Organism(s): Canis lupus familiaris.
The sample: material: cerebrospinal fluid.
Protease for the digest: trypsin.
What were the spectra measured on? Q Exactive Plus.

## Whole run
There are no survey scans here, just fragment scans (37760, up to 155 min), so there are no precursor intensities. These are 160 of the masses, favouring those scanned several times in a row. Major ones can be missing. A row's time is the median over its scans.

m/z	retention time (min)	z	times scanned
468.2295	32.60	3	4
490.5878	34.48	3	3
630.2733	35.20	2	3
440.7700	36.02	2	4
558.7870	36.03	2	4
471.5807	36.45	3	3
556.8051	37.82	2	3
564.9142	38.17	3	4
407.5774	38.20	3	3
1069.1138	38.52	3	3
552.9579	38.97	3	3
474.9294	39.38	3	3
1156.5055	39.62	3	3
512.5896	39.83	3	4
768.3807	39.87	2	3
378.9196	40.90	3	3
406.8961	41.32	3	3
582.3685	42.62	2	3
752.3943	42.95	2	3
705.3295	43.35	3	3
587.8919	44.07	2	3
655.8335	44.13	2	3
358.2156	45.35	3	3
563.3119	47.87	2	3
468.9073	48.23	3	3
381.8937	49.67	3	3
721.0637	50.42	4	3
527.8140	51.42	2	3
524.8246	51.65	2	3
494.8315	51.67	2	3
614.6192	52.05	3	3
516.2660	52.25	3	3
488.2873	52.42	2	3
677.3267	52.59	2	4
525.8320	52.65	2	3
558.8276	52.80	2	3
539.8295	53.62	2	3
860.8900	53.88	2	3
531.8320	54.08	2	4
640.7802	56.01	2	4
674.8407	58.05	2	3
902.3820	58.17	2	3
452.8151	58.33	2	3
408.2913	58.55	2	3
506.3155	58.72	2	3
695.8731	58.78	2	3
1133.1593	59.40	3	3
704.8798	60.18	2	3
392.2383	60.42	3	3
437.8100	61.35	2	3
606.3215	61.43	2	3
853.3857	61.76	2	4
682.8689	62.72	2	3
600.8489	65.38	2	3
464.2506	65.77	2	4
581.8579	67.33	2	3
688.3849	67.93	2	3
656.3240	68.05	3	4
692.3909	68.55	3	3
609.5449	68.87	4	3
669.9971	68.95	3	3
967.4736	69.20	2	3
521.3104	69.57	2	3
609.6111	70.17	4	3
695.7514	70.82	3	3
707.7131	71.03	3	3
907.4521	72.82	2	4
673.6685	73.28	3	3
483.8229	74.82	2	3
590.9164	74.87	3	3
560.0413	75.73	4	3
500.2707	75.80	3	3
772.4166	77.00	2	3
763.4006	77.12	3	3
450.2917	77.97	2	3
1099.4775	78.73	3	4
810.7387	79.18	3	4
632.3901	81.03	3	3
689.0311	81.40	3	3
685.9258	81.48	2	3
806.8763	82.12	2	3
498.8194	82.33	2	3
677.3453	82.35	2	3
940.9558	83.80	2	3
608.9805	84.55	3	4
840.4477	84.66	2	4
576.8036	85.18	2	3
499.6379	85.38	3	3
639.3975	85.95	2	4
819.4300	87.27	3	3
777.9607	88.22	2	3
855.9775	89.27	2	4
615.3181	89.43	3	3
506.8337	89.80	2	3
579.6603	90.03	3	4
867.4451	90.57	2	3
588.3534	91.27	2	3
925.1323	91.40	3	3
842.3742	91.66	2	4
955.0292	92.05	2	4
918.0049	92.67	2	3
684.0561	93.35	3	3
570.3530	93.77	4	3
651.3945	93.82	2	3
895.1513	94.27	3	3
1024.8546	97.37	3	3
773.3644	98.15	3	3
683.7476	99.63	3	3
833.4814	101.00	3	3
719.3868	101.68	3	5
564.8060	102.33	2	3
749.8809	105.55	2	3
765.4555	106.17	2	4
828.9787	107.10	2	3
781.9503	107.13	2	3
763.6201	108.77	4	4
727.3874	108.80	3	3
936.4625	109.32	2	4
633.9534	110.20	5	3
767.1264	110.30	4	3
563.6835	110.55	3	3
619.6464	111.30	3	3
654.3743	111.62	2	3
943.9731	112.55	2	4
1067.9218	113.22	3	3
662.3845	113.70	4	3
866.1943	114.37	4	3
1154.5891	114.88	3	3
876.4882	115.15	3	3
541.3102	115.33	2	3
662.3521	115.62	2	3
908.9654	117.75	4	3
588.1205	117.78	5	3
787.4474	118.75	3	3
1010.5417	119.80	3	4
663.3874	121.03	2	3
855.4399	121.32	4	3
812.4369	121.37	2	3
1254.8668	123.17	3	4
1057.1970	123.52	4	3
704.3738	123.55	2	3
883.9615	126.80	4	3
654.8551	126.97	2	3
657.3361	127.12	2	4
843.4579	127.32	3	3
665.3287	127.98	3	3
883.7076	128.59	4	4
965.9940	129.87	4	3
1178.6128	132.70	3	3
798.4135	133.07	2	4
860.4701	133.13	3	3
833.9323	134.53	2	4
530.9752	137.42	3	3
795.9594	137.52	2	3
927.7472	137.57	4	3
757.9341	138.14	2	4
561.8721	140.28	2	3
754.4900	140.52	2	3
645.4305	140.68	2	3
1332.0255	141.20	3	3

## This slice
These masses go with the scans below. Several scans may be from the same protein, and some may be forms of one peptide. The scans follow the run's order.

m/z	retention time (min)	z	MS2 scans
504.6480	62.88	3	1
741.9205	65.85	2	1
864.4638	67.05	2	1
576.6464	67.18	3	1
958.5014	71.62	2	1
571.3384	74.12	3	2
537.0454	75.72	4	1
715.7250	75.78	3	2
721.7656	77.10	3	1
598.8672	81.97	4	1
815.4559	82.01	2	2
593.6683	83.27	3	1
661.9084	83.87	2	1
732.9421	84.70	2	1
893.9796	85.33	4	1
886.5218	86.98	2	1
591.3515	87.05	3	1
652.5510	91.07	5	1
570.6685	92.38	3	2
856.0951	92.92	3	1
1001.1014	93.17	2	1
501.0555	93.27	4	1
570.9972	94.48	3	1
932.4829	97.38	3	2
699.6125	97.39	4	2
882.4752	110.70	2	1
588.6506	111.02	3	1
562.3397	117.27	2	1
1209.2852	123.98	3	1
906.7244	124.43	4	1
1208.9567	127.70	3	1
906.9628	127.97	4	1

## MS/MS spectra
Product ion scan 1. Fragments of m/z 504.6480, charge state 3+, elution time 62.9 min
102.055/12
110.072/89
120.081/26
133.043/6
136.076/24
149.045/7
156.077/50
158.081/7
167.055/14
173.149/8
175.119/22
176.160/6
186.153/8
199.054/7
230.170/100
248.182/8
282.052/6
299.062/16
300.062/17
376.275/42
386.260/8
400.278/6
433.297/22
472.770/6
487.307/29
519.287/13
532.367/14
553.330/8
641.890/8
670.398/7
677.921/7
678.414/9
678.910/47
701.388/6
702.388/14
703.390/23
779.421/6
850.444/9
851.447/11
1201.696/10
Match: (tmt)-PSRPEALVGK(tmt)
Confidence: 0.70
Identified fragments: 102.055 immonium E, 230.170 intact tag, 376.275 y1, 386.260 a2, 433.297 y2, 532.367 y3, 553.330 b3-NH3, 779.421 b5-NH3

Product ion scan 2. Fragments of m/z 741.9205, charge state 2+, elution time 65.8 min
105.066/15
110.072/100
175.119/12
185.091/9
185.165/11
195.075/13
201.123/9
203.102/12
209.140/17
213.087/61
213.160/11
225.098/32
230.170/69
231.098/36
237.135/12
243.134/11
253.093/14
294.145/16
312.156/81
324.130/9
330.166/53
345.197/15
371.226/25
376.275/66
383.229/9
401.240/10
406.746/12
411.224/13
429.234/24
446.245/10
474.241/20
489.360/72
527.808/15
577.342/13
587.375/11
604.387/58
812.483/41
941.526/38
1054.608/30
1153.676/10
Match: ETVVLEAHDLK(tmt)
Confidence: 0.99
Identified fragments: 110.072 immonium H, 185.165 internal-VL-CO, 201.123 internal-TV, 203.102 a2, 213.087 b2-H2O, 213.160 internal-VL, 225.098 internal-HD-CO, 230.170 intact tag, 231.098 b2, 243.134 internal-LE, 253.093 internal-HD, 312.156 b3-H2O, 324.130 internal-AHD, 330.166 b3, 376.275 y1, 401.240 a4, 406.746 y5 2+, 411.224 b4-H2O, 429.234 b4, 489.360 y2, 527.808 y7 2+, 577.342 y8 2+, 604.387 y3, 812.483 y5, 941.526 y6, 1054.608 y7, 1153.676 y8

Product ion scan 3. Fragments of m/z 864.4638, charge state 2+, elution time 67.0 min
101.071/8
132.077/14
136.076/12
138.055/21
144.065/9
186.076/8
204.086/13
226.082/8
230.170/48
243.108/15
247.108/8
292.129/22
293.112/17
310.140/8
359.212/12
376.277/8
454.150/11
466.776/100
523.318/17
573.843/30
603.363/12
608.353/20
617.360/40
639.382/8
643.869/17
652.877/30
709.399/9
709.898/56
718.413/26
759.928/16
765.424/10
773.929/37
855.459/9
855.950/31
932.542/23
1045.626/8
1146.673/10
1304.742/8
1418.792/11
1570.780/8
Match: (tmt)-EK(tmt)TDLTSANQY
Confidence: 0.99
Identified fragments: 101.071 immonium Q, 136.076 immonium Y, 230.170 intact tag, 243.108 internal-NQ, 292.129 y2-H2O, 293.112 y2-NH3, 310.140 y2, 359.212 b1, 523.318 b5 2+, 573.843 b6 2+, 608.353 b7-H2O 2+, 617.360 b7 2+, 643.869 b8-H2O 2+, 652.877 b8 2+, 709.898 b9 2+, 765.424 b10-NH3 2+, 773.929 b10 2+, 855.459 precursor-H2O 2+, 855.950 precursor-NH3 2+, 932.542 b4, 1045.626 b5, 1146.673 b6, 1304.742 b8, 1418.792 b9

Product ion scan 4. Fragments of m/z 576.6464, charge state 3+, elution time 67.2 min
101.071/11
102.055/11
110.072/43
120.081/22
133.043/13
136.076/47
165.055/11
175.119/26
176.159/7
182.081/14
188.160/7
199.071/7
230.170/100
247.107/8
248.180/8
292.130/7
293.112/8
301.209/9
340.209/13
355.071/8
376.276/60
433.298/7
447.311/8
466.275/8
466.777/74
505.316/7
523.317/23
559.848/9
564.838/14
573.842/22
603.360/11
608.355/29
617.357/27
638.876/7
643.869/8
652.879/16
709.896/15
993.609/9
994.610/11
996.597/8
The same neutral mass as scan 3, at another charge and at about the same time. The peaks in common include that scan's b5 2+, b6 2+, b7 2+, b8 2+ and b9 2+.
Match: (tmt)-EK(tmt)TDLTSANQY
Confidence: 0.99
Identified fragments: 101.071 immonium Q, 102.055 immonium E, 136.076 immonium Y, 182.081 y1, 230.170 intact tag, 292.130 y2-H2O, 293.112 y2-NH3, 466.777 b4 2+, 523.317 b5 2+, 564.838 b6-H2O 2+, 573.842 b6 2+, 608.355 b7-H2O 2+, 617.357 b7 2+, 643.869 b8-H2O 2+, 652.879 b8 2+, 709.896 b9 2+

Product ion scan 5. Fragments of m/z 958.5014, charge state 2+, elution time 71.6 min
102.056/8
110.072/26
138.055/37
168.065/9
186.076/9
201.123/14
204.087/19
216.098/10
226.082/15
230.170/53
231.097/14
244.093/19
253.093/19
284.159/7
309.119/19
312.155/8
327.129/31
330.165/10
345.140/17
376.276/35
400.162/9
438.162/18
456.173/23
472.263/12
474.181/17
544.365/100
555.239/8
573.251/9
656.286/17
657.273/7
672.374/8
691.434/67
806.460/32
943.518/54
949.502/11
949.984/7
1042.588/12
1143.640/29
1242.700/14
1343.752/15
Match: ENTEVTVTVHDFPAK(tmt)
Confidence: 0.99
Identified fragments: 102.056 a1, 110.072 immonium H, 201.123 internal-VT, 216.098 a2, 226.082 b2-H2O, 230.170 intact tag, 231.097 internal-TE, 244.093 b2, 253.093 internal-HD, 312.155 internal-TEV-H2O, 327.129 b3-H2O, 330.165 internal-TEV, 345.140 b3, 376.276 y1, 400.162 internal-HDF, 456.173 b4-H2O, 474.181 b4, 544.365 y3, 555.239 b5-H2O, 573.251 b5, 656.286 b6-H2O, 657.273 b6-NH3, 672.374 y10 2+, 691.434 y4, 806.460 y5, 943.518 y6, 949.502 precursor-H2O 2+, 949.984 precursor-NH3 2+, 1042.588 y7, 1143.640 y8, 1242.700 y9, 1343.752 y10

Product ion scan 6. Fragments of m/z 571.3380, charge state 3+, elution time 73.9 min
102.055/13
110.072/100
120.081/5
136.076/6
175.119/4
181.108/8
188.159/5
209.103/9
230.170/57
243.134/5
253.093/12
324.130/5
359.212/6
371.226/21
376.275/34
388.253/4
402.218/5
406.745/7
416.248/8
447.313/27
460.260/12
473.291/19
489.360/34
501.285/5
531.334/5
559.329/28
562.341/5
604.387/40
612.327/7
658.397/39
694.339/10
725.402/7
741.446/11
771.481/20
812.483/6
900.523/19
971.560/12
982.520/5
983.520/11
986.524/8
Relative to scan 2, the neutral mass is about 229.17 Da heavier. The peaks in common include scan 2's y1, y2, y3, y5 and y5 2+. Moved by the same mass: scan 2's b2 to 460.260, b3 to 559.329, b4 to 658.397.
Match: (tmt)-ETVVLEAHDLK(tmt)
Confidence: 0.99
Identified fragments: 102.055 immonium E, 110.072 immonium H, 181.108 internal-AH-CO, 209.103 internal-AH, 230.170 intact tag, 243.134 internal-LE, 253.093 internal-HD, 324.130 internal-AHD, 359.212 b1, 371.226 y4 2+, 376.275 y1, 406.745 y5 2+, 460.260 b2, 489.360 y2, 531.334 a3, 559.329 b3, 604.387 y3, 612.327 b9 2+, 658.397 b4, 741.446 y4, 771.481 b5, 812.483 y5, 900.523 b6, 971.560 b7

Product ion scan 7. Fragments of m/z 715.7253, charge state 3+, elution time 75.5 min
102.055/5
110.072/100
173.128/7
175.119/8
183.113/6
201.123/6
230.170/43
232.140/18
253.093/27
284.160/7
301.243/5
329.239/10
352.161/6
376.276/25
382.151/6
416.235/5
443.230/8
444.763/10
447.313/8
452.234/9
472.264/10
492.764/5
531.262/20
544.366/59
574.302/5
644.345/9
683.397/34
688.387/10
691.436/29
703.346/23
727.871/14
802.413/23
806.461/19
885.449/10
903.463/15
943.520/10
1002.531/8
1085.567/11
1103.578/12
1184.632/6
Compared with scan 5, this peptide measures about 229.17 Da heavier. Recurring here: scan 5's y1, y3, y4, y5 and y6. Shifted by that mass: scan 5's b3 to 574.302, b4 to 703.346, b5 to 802.413.
Match: (tmt)-ENTEVTVTVHDFPAK(tmt)
Confidence: 0.99
Identified fragments: 102.055 immonium E, 110.072 immonium H, 173.128 internal-VT-CO, 183.113 internal-VT-H2O, 201.123 internal-VT, 230.170 intact tag, 253.093 internal-HD, 352.161 internal-VHD, 376.276 y1, 447.313 y2, 472.264 y6 2+, 544.366 y3, 574.302 b3, 691.436 y4, 703.346 b4, 727.871 b11 2+, 802.413 b5, 806.461 y5, 885.449 b14 2+, 903.463 b6, 943.520 y6, 1002.531 b7, 1085.567 b8-H2O, 1103.578 b8, 1184.632 b9-H2O

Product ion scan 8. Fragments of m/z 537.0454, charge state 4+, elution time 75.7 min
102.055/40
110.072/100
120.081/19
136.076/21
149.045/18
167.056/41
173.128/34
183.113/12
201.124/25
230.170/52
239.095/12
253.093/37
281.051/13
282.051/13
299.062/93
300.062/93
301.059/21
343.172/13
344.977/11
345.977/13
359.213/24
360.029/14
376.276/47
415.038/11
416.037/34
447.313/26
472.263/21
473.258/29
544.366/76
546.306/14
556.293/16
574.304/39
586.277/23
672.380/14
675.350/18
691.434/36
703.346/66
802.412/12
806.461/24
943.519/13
The same neutral mass as scan 7, in a different charge state and at about the same time. The peaks in common include that scan's b5, y1, y2, y3, y4, y5, y6 and y6 2+.
Match: (tmt)-ENTEVTVTVHDFPAK(tmt)
Confidence: 0.99
Identified fragments: 102.055 immonium E, 110.072 immonium H, 120.081 immonium F, 173.128 internal-VT-CO, 183.113 internal-VT-H2O, 201.124 internal-VT, 230.170 intact tag, 253.093 internal-HD, 359.213 b1, 376.276 y1, 447.313 y2, 472.263 y6 2+, 473.258 b2, 544.366 y3, 546.306 a3, 556.293 b3-H2O, 574.304 b3, 672.380 y10 2+, 675.350 a4, 691.434 y4, 703.346 b4, 802.412 b5, 806.461 y5, 943.519 y6

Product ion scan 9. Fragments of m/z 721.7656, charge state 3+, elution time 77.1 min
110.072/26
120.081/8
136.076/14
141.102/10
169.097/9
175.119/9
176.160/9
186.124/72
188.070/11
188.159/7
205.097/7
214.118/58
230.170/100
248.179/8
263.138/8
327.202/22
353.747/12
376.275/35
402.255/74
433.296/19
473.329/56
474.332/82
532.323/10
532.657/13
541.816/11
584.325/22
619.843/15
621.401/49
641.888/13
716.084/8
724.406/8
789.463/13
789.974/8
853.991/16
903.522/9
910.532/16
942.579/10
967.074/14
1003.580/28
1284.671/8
Match: NVLLEGVRPSRPEALVGK(tmt)
Confidence: 0.90
Identified fragments: 186.124 a2, 214.118 b2, 230.170 intact tag, 327.202 b3, 376.275 y1, 433.296 y2, 641.888 y10 2+, 716.084 precursor-NH3 3+, 724.406 b13 2+, 789.463 y13-NH3 2+, 853.991 y14-NH3 2+, 910.532 y15-NH3 2+, 942.579 y7, 967.074 y16-NH3 2+

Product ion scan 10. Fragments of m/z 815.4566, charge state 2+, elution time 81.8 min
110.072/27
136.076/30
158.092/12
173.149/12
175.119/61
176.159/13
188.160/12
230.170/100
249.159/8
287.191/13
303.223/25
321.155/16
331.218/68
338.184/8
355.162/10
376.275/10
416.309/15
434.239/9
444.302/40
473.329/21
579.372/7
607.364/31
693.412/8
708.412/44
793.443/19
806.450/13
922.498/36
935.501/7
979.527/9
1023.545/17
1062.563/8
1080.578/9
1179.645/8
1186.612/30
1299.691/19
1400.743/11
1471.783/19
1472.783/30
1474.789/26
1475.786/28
Match: (tmt)-TIYTPSSTVLYR
Confidence: 0.99
Identified fragments: 136.076 immonium Y, 158.092 y1-NH3, 175.119 y1, 230.170 intact tag, 303.223 a1, 321.155 y2-NH3, 331.218 b1, 338.184 y2, 416.309 a2, 434.239 y3-NH3, 444.302 b2, 579.372 a3, 607.364 b3, 708.412 b4, 806.450 precursor-H2O 2+, 922.498 y8, 979.527 b7, 1023.545 y9, 1062.563 b8-H2O, 1080.578 b8, 1179.645 b9, 1186.612 y10, 1299.691 y11

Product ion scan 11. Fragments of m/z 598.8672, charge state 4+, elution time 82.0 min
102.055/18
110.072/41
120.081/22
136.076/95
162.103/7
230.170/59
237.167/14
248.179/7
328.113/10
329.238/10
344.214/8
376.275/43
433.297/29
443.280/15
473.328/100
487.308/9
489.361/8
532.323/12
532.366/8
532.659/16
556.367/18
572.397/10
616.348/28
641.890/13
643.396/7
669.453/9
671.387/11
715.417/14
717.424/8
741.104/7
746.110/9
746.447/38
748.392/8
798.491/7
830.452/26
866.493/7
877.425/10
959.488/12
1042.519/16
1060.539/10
Against scan 9, the neutral mass is about 229.16 Da heavier. The peaks in common include scan 9's y1, y2 and y10 2+. Shifted by that mass: scan 9's b2 to 443.280, b3 to 556.367.
Match: (tmt)-NVLLEGVRPSRPEALVGK(tmt)
Confidence: 0.99
Identified fragments: 102.055 immonium E, 230.170 intact tag, 344.214 b1, 376.275 y1, 433.297 y2, 443.280 b2, 532.323 y13 3+, 532.366 y3, 532.659 y13 3+ isotope, 556.367 b3, 641.890 y10 2+, 669.453 b4, 717.424 b11-NH3 2+, 798.491 b5

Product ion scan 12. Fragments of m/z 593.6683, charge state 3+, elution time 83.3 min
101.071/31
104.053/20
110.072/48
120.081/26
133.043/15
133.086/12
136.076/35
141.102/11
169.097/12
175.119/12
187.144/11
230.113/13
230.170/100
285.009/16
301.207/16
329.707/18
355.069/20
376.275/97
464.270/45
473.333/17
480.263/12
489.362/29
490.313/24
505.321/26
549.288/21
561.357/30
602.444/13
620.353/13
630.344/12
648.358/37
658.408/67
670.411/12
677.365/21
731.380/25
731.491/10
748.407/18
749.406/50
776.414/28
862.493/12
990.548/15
Match: (tmt)-MSTVTIQMPANK(tmt)
Confidence: 0.99
Identified fragments: 101.071 immonium Q, 104.053 immonium M, 230.170 intact tag, 329.707 y4 2+, 376.275 y1, 490.313 y2, 549.288 b3, 561.357 y3, 630.344 b4-H2O, 648.358 b4, 658.408 y4, 749.406 b5, 862.493 b6, 990.548 b7

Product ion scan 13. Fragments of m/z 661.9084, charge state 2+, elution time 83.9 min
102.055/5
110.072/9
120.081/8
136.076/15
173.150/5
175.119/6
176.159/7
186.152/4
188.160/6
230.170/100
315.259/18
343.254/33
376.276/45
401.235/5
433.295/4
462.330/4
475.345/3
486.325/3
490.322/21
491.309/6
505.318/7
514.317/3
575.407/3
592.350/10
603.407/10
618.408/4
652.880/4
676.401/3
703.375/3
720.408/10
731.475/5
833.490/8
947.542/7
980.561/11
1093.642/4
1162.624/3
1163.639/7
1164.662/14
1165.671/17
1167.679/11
Match: (tmt)-LFIQTDK(tmt)
Confidence: 0.90
Runners-up: (tmt)-IFIQTDK(tmt), probability 0.10
The I/L forms fit the peaks equally well.
Identified fragments (top candidate): 120.081 immonium F, 230.170 intact tag, 315.259 a1, 343.254 b1, 376.276 y1, 462.330 a2, 490.322 b2, 575.407 a3, 592.350 y3, 603.407 b3, 703.375 y4-NH3, 720.408 y4, 833.490 y5, 947.542 b6, 980.561 y6

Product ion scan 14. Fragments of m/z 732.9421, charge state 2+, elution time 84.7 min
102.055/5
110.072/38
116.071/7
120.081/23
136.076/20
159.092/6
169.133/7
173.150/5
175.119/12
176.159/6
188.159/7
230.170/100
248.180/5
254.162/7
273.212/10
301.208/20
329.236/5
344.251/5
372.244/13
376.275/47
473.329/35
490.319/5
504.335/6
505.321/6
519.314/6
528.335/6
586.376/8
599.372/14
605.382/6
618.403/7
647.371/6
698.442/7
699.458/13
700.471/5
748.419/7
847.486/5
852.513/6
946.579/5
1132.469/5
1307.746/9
Match: (tmt)-AAFGATVLEK(tmt)
Confidence: 0.99
Identified fragments: 102.055 immonium E, 120.081 immonium F, 230.170 intact tag, 273.212 a1, 301.208 b1, 344.251 a2, 372.244 b2, 376.275 y1, 505.321 y2, 519.314 b3, 618.403 y3, 647.371 b5, 699.458 y4-H2O, 748.419 b6, 847.486 b7, 946.579 y7

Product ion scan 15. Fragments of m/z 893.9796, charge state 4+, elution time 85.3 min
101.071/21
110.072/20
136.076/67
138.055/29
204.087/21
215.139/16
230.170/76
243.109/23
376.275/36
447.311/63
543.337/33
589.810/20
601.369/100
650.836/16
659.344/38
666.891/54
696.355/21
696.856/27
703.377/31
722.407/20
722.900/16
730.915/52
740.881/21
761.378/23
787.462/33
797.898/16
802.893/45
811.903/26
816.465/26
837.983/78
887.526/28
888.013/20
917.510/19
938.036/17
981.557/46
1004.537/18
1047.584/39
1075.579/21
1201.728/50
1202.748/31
Match: EK(tmt)TDLTSANQYMSTVTIQMPANK(tmt)DAK(tmt)
Confidence: 0.99
Identified fragments: 101.071 immonium Q, 136.076 immonium Y, 215.139 internal-LT, 230.170 intact tag, 243.109 internal-NQ, 376.275 y1, 447.311 y2, 601.369 y7 2+, 650.836 b10-NH3 2+, 659.344 b10 2+, 666.891 y8 2+, 703.377 b4, 722.407 y9-NH3 2+, 730.915 y9 2+, 740.881 b11 2+, 787.462 y10 2+, 816.465 b5, 837.983 y11 2+, 887.526 y12 2+, 917.510 b6, 938.036 y13 2+, 981.557 y14 2+, 1004.537 b7, 1047.584 a8, 1075.579 b8, 1201.728 y7

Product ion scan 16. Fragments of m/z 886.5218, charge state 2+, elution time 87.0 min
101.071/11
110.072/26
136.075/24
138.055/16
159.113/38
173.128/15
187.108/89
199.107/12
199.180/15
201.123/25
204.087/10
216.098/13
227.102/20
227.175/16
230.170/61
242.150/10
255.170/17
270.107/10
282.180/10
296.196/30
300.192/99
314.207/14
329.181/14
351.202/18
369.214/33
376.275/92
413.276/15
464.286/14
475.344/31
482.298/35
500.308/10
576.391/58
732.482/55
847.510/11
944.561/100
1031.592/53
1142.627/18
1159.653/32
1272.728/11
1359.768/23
Match: SVIISIQSPDGVTVK(tmt)
Confidence: 0.99
Identified fragments: 101.071 immonium Q, 159.113 a2, 173.128 internal-IS-CO, 187.108 b2, 199.180 internal-II-CO, 201.123 internal-IS, 216.098 internal-QS, 227.175 internal-II, 230.170 intact tag, 242.150 internal-IQ, 270.107 internal-PDG, 282.180 b3-H2O, 296.196 internal-IIS-H2O, 300.192 b3, 314.207 internal-IIS, 329.181 internal-SIQ, 376.275 y1, 413.276 b4, 475.344 y2, 482.298 b5-H2O, 500.308 b5, 576.391 y3, 732.482 y5, 847.510 y6, 944.561 y7, 1031.592 y8, 1142.627 y9-NH3, 1159.653 y9, 1272.728 y10, 1359.768 y11

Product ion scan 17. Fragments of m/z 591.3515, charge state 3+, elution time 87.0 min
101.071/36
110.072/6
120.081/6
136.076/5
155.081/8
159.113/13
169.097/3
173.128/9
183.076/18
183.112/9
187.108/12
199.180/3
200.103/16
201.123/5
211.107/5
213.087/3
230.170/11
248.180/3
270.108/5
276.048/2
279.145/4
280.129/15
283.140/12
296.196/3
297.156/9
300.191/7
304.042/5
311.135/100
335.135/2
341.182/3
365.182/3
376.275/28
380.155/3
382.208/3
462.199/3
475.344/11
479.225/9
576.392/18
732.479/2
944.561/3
Same neutral mass as scan 16, at another charge and at about the same time. Shared peaks include scan 16's b2, b3, y1, y2, y3, y5 and y7.
Match: SVIISIQSPDGVTVK(tmt)
Confidence: 0.99
Identified fragments: 101.071 immonium Q, 159.113 a2, 169.097 b2-H2O, 187.108 b2, 230.170 intact tag, 270.108 internal-PDG, 300.191 b3, 376.275 y1, 475.344 y2, 576.392 y3, 732.479 y5, 944.561 y7

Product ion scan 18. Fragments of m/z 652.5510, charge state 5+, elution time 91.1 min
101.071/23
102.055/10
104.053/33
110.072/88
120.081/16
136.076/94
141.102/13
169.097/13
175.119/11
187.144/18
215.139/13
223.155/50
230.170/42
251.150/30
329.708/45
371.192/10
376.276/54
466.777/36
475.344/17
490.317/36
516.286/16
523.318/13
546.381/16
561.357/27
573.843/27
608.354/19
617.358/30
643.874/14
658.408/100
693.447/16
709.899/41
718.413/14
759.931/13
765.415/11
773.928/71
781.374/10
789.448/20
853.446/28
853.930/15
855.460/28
Compared with scan 12, the neutral mass is about 1479.74 Da heavier. Recurring here: scan 12's y1, y2, y3, y4 and y4 2+.
Match: (tmt)-EK(tmt)TDLTSANQYMSTVTIQMPANK(tmt)
Confidence: 0.99
Identified fragments: 101.071 immonium Q, 102.055 immonium E, 104.053 immonium M, 136.076 immonium Y, 141.102 internal-PA-CO, 169.097 internal-PA, 187.144 internal-LT-CO, 215.139 internal-LT, 230.170 intact tag, 329.708 y4 2+, 376.276 y1, 466.777 b4 2+, 490.317 y2, 523.318 b5 2+, 561.357 y3, 573.843 b6 2+, 608.354 b7-H2O 2+, 617.358 b7 2+, 643.874 b8-H2O 2+, 658.408 y4, 709.899 b9 2+, 765.415 b10-NH3 2+, 773.928 b10 2+, 789.448 y5, 855.460 b11 2+

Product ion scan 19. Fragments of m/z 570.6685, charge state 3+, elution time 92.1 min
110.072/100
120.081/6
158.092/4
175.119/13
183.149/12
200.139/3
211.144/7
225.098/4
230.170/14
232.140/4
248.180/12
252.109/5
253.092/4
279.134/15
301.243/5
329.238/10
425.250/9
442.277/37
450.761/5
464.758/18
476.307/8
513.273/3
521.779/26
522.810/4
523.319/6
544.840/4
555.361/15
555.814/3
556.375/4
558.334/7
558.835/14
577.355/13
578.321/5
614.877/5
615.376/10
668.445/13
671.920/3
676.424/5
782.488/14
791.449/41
Match: (tmt)-VFTVDHNLLPIGR
Confidence: 0.99
Identified fragments: 110.072 immonium H, 120.081 immonium F, 158.092 y1-NH3, 175.119 y1, 183.149 internal-LP-CO, 211.144 internal-LP, 225.098 internal-DH-CO, 230.170 intact tag, 232.140 y2, 252.109 internal-HN, 253.092 internal-DH, 301.243 a1, 329.238 b1, 425.250 y4-NH3, 442.277 y4, 464.758 b6 2+, 476.307 b2, 521.779 b7 2+, 555.361 y5, 577.355 b3, 578.321 b8 2+, 668.445 y6, 676.424 b4, 782.488 y7, 791.449 b5

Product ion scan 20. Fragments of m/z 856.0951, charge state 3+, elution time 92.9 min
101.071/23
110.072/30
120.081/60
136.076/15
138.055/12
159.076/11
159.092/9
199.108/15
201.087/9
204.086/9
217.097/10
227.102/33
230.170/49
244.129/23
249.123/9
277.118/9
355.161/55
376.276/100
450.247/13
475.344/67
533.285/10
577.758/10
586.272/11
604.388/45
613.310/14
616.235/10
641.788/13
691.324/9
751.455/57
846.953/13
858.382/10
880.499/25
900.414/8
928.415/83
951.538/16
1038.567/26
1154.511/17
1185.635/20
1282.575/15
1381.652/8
Match: IQAHYEDAPEQVFSAEFEVK(tmt)
Confidence: 0.99
Identified fragments: 101.071 immonium Q, 110.072 immonium H, 120.081 immonium F, 136.076 immonium Y, 159.076 internal-SA, 199.108 internal-PE-CO, 201.087 internal-AE, 227.102 internal-PE, 230.170 intact tag, 249.123 internal-EF-CO, 277.118 internal-EF, 355.161 internal-PEQ, 376.276 y1, 450.247 b4, 475.344 y2, 577.758 b10 2+, 604.388 y3, 613.310 b5, 641.788 b11 2+, 691.324 b12 2+, 751.455 y4, 880.499 y5, 928.415 b8, 951.538 y6, 1038.567 y7, 1154.511 b10, 1185.635 y8, 1282.575 b11

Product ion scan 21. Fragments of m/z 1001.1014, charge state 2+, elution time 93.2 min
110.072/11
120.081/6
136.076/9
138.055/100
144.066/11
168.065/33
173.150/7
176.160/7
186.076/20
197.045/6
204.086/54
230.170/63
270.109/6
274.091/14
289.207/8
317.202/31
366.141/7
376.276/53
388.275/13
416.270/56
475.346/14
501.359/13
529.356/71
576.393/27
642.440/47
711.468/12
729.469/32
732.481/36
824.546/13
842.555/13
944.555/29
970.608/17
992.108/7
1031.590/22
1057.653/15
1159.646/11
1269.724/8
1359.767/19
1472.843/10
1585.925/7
Against scan 17, the neutral mass is about 229.16 Da heavier. Shared peaks include that scan's y1, y2, y3, y5 and y7. Moved by the same mass: that scan's b2 to 416.270, b3 to 529.356.
Match: (tmt)-SVIISIQSPDGVTVK(tmt)
Confidence: 0.99
Identified fragments: 230.170 intact tag, 270.109 internal-PDG, 289.207 a1, 317.202 b1, 376.276 y1, 388.275 a2, 416.270 b2, 475.346 y2, 501.359 a3, 529.356 b3, 576.393 y3, 642.440 b4, 711.468 b5-H2O, 729.469 b5, 732.481 y5, 824.546 b6-H2O, 842.555 b6, 944.555 y7, 970.608 b7, 992.108 precursor-H2O 2+, 1031.590 y8, 1057.653 b8, 1159.646 y9, 1269.724 b10, 1359.767 y11, 1472.843 y12, 1585.925 y13

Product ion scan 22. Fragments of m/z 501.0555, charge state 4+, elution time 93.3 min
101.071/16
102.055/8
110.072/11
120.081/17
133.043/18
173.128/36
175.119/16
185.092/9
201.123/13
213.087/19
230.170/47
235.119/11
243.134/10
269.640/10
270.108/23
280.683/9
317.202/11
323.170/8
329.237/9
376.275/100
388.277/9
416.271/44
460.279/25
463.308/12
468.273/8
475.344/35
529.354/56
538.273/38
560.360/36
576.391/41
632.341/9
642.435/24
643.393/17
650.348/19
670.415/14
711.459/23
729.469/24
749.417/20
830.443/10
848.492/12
The same neutral mass as scan 21, in a different charge state and at about the same time. The peaks in common include that scan's b1, b2, b3, b4, b5, y1, y2 and y3.
Match: (tmt)-SVIISIQSPDGVTVK(tmt)
Confidence: 0.99
Identified fragments: 101.071 immonium Q, 173.128 internal-IS-CO, 185.092 internal-SP, 201.123 internal-IS, 213.087 internal-PD, 230.170 intact tag, 270.108 internal-PDG, 317.202 b1, 376.275 y1, 388.277 a2, 416.271 b2, 475.344 y2, 529.354 b3, 576.391 y3, 642.435 b4, 711.459 b5-H2O, 729.469 b5

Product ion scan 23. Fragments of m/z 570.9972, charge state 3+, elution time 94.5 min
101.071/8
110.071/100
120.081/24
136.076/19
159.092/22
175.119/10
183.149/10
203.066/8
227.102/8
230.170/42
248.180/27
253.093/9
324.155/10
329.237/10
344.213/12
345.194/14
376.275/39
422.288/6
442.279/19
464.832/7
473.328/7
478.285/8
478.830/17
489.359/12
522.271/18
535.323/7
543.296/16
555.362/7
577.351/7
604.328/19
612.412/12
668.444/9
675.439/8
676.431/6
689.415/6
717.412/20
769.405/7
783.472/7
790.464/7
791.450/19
Compared with scan 19, this peptide measures about 0.99 Da heavier. The peaks in common include scan 19's b1, b3, b4, b5, y1, y4, y5 and y6. Shifted by that mass, divided by the ion's charge: that scan's b7 2+ to 522.271, y7 to 783.472.
Match: (tmt)-VFTVDHN(deam)LLPIGR
Confidence: 0.99
Identified fragments: 110.071 immonium H, 120.081 immonium F, 175.119 y1, 230.170 intact tag, 329.237 b1, 442.279 y4, 522.271 b7 2+, 555.362 y5, 577.351 b3, 668.444 y6, 676.431 b4, 783.472 y7, 791.450 b5

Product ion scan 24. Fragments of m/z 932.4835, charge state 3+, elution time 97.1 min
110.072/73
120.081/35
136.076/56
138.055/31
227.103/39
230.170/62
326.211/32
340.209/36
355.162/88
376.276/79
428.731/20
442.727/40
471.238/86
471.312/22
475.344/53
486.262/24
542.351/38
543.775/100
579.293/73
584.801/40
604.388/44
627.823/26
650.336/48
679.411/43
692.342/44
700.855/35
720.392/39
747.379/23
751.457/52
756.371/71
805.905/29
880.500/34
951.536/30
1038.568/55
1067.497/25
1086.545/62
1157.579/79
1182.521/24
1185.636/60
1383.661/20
Against scan 20, the neutral mass is about 229.17 Da heavier. Recurring here: that scan's y1, y2, y3, y4, y5, y6, y7 and y8. Moved by the same mass, divided by the ion's charge: that scan's b4 to 679.411, b8 to 1157.579, b10 2+ to 692.342, b11 2+ to 756.371, b12 2+ to 805.905.
Match: (tmt)-IQAHYEDAPEQVFSAEFEVK(tmt)
Confidence: 0.99
Identified fragments: 110.072 immonium H, 120.081 immonium F, 136.076 immonium Y, 227.103 internal-PE, 230.170 intact tag, 340.209 b4 2+, 355.162 internal-PEQ, 376.276 y1, 471.312 b2, 475.344 y2, 486.262 b6 2+, 542.351 b3, 543.775 b7 2+, 579.293 b8 2+, 604.388 y3, 627.823 b9 2+, 679.411 b4, 692.342 b10 2+, 751.457 y4, 756.371 b11 2+, 805.905 b12 2+, 880.500 y5, 951.536 y6, 1038.568 y7, 1086.545 b7, 1157.579 b8, 1185.636 y8

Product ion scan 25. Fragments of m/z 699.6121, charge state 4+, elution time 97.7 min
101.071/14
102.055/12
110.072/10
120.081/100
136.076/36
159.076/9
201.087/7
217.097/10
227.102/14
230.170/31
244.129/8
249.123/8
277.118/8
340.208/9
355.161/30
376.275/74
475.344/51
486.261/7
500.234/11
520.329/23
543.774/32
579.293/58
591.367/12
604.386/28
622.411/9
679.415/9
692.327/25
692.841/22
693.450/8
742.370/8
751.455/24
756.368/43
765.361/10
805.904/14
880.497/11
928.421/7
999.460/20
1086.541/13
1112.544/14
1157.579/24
Same neutral mass as scan 24, at another charge. Shared peaks include that scan's b8 2+, b11 2+, b12 2+, y1, y2, y3, y4 and y5.
Match: (tmt)-IQAHYEDAPEQVFSAEFEVK(tmt)
Confidence: 0.99
Identified fragments: 101.071 immonium Q, 102.055 immonium E, 110.072 immonium H, 120.081 immonium F, 136.076 immonium Y, 159.076 internal-SA, 201.087 internal-AE, 227.102 internal-PE, 230.170 intact tag, 249.123 internal-EF-CO, 277.118 internal-EF, 340.208 b4 2+, 355.161 internal-PEQ, 376.275 y1, 475.344 y2, 486.261 b6 2+, 543.774 b7 2+, 579.293 b8 2+, 604.386 y3, 679.415 b4, 751.455 y4, 756.368 b11 2+, 805.904 b12 2+, 880.497 y5, 1086.541 b7, 1157.579 b8

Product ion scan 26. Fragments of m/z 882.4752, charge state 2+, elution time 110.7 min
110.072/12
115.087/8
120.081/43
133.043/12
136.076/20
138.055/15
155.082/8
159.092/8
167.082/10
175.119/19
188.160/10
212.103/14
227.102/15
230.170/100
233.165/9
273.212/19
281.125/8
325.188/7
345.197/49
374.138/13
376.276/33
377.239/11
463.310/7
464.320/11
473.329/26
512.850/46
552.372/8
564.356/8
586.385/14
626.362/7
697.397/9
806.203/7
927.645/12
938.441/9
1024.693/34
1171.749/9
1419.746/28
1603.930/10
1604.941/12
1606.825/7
Match: (tmt)-DPMFSMITPNILR
Confidence: 0.50
Identified fragments: 120.081 immonium F, 175.119 y1, 230.170 intact tag, 325.188 internal-PNI, 345.197 b1, 938.441 b6, 1419.746 y12

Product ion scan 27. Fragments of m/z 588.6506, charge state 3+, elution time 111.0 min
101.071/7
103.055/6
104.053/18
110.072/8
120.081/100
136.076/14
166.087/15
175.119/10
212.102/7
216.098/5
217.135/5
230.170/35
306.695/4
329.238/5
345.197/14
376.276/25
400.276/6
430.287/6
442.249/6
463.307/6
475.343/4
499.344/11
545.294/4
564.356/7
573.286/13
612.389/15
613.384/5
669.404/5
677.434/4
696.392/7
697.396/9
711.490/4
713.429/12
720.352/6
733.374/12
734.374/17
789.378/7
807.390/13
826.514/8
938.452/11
Match: (tmt)-DPMFSMITPNILR
Confidence: 0.99
Identified fragments: 104.053 immonium M, 120.081 immonium F, 175.119 y1, 212.102 internal-PN, 230.170 intact tag, 306.695 y5 2+, 345.197 b1, 442.249 b2, 545.294 a3, 573.286 b3, 713.429 y6, 720.352 b4, 789.378 b5-H2O, 807.390 b5, 826.514 y7

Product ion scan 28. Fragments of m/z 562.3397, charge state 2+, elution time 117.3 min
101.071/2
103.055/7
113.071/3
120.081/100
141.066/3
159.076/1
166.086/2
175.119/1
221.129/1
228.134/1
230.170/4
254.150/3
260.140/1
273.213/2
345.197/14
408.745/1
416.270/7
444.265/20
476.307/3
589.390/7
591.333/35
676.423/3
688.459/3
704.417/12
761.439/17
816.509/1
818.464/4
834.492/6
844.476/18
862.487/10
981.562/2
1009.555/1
Match: (tmt)-FVIVQAAF
Confidence: 0.75
Identified fragments: 101.071 immonium Q, 120.081 immonium F, 166.086 y1, 230.170 intact tag, 476.307 b2, 589.390 b3, 688.459 b4

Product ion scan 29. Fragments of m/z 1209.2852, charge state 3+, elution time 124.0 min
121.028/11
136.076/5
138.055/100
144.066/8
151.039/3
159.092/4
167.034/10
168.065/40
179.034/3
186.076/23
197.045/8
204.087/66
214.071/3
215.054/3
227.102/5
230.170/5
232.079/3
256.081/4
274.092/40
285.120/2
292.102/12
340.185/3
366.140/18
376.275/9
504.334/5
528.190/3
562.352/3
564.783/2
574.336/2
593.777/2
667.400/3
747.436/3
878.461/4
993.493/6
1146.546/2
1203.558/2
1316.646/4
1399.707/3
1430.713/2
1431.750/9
Match: (tmt)-GSLSSQNQDGILSQSWYIPELVN(deam)MGQWK(tmt) via the M+1 peak
Confidence: 0.90
Identified fragments: 136.076 immonium Y, 159.092 immonium W, 230.170 intact tag, 376.275 y1, 562.352 y2, 574.336 b4, 747.436 y4, 878.461 y5, 993.493 y6, 1146.546 b9, 1203.558 b10, 1316.646 b11, 1431.750 y10

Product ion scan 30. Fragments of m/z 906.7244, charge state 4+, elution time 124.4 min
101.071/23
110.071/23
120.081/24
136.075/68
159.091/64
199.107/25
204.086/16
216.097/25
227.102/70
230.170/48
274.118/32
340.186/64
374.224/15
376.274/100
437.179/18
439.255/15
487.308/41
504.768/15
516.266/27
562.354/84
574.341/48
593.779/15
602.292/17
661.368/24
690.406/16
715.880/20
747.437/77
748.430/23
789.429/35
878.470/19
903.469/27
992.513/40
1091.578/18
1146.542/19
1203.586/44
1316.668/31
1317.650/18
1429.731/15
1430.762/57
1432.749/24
Match: (tmt)-GSLSSQNQDGILSQSWYIPELVNMGQWK(tmt)
Confidence: 0.90
Identified fragments: 101.071 immonium Q, 136.075 immonium Y, 159.091 immonium W, 199.107 internal-PE-CO, 216.097 internal-SQ, 227.102 internal-PE, 230.170 intact tag, 274.118 internal-SW, 340.186 internal-IPE, 374.224 b2, 376.274 y1, 437.179 internal-SWY, 439.255 internal-PELV, 487.308 b3, 562.354 y2, 574.341 b4, 661.368 b5, 690.406 y3, 715.880 y10 2+, 747.437 y4, 789.429 b6, 878.470 y5, 903.469 b7, 992.513 y6, 1091.578 y7, 1146.542 b9, 1203.586 b10, 1316.668 b11, 1429.731 b12, 1430.762 y10

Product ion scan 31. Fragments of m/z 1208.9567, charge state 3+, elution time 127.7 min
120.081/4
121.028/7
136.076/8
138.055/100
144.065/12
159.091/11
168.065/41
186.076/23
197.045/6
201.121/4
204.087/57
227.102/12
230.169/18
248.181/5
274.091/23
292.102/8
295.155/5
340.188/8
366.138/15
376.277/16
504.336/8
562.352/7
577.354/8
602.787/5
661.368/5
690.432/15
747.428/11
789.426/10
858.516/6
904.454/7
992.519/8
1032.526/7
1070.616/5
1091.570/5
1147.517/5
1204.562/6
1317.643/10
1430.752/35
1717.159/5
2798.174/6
Against scan 30, the neutral mass is about 0.98 Da heavier. The peaks in common include scan 30's b5, b6, y1, y2, y4, y6 and y7. Shifted by that mass: scan 30's b7 to 904.454, b10 to 1204.562, b11 to 1317.643.
Match: (tmt)-GSLSSQN(deam)QDGILSQSWYIPELVNMGQWK(tmt)
Confidence: 0.90
Identified fragments: 136.076 immonium Y, 159.091 immonium W, 230.169 intact tag, 340.188 internal-IPE, 376.277 y1, 562.352 y2, 661.368 b5, 747.428 y4, 789.426 b6, 904.454 b7, 992.519 y6, 1032.526 b8, 1091.570 y7, 1204.562 b10, 1317.643 b11, 1430.752 b12

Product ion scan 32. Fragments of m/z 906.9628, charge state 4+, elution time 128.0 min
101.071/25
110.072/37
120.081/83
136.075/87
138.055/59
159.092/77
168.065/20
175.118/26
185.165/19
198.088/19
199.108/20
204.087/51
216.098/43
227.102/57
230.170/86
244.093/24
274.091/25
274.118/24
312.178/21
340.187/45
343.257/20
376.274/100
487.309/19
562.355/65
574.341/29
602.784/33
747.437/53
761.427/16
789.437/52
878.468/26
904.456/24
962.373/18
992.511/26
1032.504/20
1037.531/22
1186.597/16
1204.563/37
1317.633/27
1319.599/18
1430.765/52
Same neutral mass as scan 31, at another charge and at about the same time. Recurring here: that scan's b7, b8, b10, b11, y1, y2, y4 and y6.
Match: (tmt)-GSLSSQN(deam)QDGILSQSWYIPELVNMGQWK(tmt)
Confidence: 0.85
Identified fragments: 101.071 immonium Q, 136.075 immonium Y, 159.092 immonium W, 198.088 internal-SQ-H2O, 199.108 internal-PE-CO, 216.098 internal-SQ, 227.102 internal-PE, 230.170 intact tag, 244.093 internal-QN(deam), 274.118 internal-SW, 340.187 internal-IPE, 376.274 y1, 487.309 b3, 562.355 y2, 574.341 b4, 747.437 y4, 789.437 b6, 878.468 y5, 904.456 b7, 992.511 y6, 1032.504 b8, 1204.563 b10, 1317.633 b11, 1430.765 y10

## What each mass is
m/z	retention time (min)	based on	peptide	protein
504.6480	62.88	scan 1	(tmt)-PSRPEALVGK(tmt) (uncertain)	a variant or close relative of Complement C3 (A0A8C0NYP3), if the peptide is right
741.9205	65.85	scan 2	ETVVLEAHDLK(tmt)	Complement C3 (A0A8C0NYP3)
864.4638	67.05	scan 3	(tmt)-EK(tmt)TDLTSANQY	Complement C3 (A0A8C0NYP3)
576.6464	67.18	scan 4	(tmt)-EK(tmt)TDLTSANQY	Complement C3 (A0A8C0NYP3)
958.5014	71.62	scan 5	ENTEVTVTVHDFPAK(tmt)	Complement C3 (A0A8C0NYP3)
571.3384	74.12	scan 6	(tmt)-ETVVLEAHDLK(tmt)	Complement C3 (A0A8C0NYP3)
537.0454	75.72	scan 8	(tmt)-ENTEVTVTVHDFPAK(tmt)	Complement C3 (A0A8C0NYP3)
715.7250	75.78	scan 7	(tmt)-ENTEVTVTVHDFPAK(tmt)	Complement C3 (A0A8C0NYP3)
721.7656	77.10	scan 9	NVLLEGVRPSRPEALVGK(tmt)	a variant or close relative of Complement C3 (A0A8C0NYP3)
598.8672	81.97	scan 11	(tmt)-NVLLEGVRPSRPEALVGK(tmt)	a variant or close relative of Complement C3 (A0A8C0NYP3)
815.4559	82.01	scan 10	(tmt)-TIYTPSSTVLYR	Complement C3 (A0A8C0NYP3)
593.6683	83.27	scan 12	(tmt)-MSTVTIQMPANK(tmt)	Complement C3 (A0A8C0NYP3)
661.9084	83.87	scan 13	(tmt)-LFIQTDK(tmt)	Complement C3 (A0A8C0NYP3)
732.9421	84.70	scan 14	(tmt)-AAFGATVLEK(tmt)	Complement C3 (A0A8C0NYP3)
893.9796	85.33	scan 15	EK(tmt)TDLTSANQYMSTVTIQMPANK(tmt)DAK(tmt)	Complement C3 (A0A8C0NYP3)
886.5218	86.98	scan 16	SVIISIQSPDGVTVK(tmt)	Complement C3 (A0A8C0NYP3)
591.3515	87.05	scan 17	SVIISIQSPDGVTVK(tmt)	Complement C3 (A0A8C0NYP3)
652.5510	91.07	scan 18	(tmt)-EK(tmt)TDLTSANQYMSTVTIQMPANK(tmt)	Complement C3 (A0A8C0NYP3)
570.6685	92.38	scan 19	(tmt)-VFTVDHNLLPIGR	Complement C3 (A0A8C0NYP3)
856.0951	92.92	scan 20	IQAHYEDAPEQVFSAEFEVK(tmt)	Complement C3 (A0A8C0NYP3)
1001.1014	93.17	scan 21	(tmt)-SVIISIQSPDGVTVK(tmt)	Complement C3 (A0A8C0NYP3)
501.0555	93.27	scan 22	(tmt)-SVIISIQSPDGVTVK(tmt)	Complement C3 (A0A8C0NYP3)
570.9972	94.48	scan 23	(tmt)-VFTVDHN(deam)LLPIGR	Complement C3 (A0A8C0NYP3)
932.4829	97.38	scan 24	(tmt)-IQAHYEDAPEQVFSAEFEVK(tmt)	Complement C3 (A0A8C0NYP3)
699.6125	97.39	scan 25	(tmt)-IQAHYEDAPEQVFSAEFEVK(tmt)	Complement C3 (A0A8C0NYP3)
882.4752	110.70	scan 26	(tmt)-DPMFSMITPNILR (only a guess)	Complement C3 (A0A8C0NYP3), if the peptide is right
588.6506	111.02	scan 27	(tmt)-DPMFSMITPNILR	Complement C3 (A0A8C0NYP3)
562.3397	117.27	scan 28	(tmt)-FVIVQAAF (uncertain)	Complement C3 (A0A8C0NYP3), if the peptide is right
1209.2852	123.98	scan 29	(tmt)-GSLSSQNQDGILSQSWYIPELVN(deam)MGQWK(tmt) via the M+1 peak	Complement C3 (A0A8C0NYP3)
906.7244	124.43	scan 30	(tmt)-GSLSSQNQDGILSQSWYIPELVNMGQWK(tmt)	Complement C3 (A0A8C0NYP3)
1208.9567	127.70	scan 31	(tmt)-GSLSSQN(deam)QDGILSQSWYIPELVNMGQWK(tmt)	Complement C3 (A0A8C0NYP3)
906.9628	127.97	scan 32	(tmt)-GSLSSQN(deam)QDGILSQSWYIPELVNMGQWK(tmt)	Complement C3 (A0A8C0NYP3)

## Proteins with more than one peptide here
- Scans 2, 3, 4, 5, 6, 7, 8, 9, 10, 11, 12, 13, 14, 15, 16, 17, 18, 19, 20, 21, 22, 23, 24, 25, 27, 29, 30, 31 and 32: 15 peptides of Complement C3 (C3, A0A8C0NYP3) or of its close relatives. Scans 1, 26 and 28 may belong here too.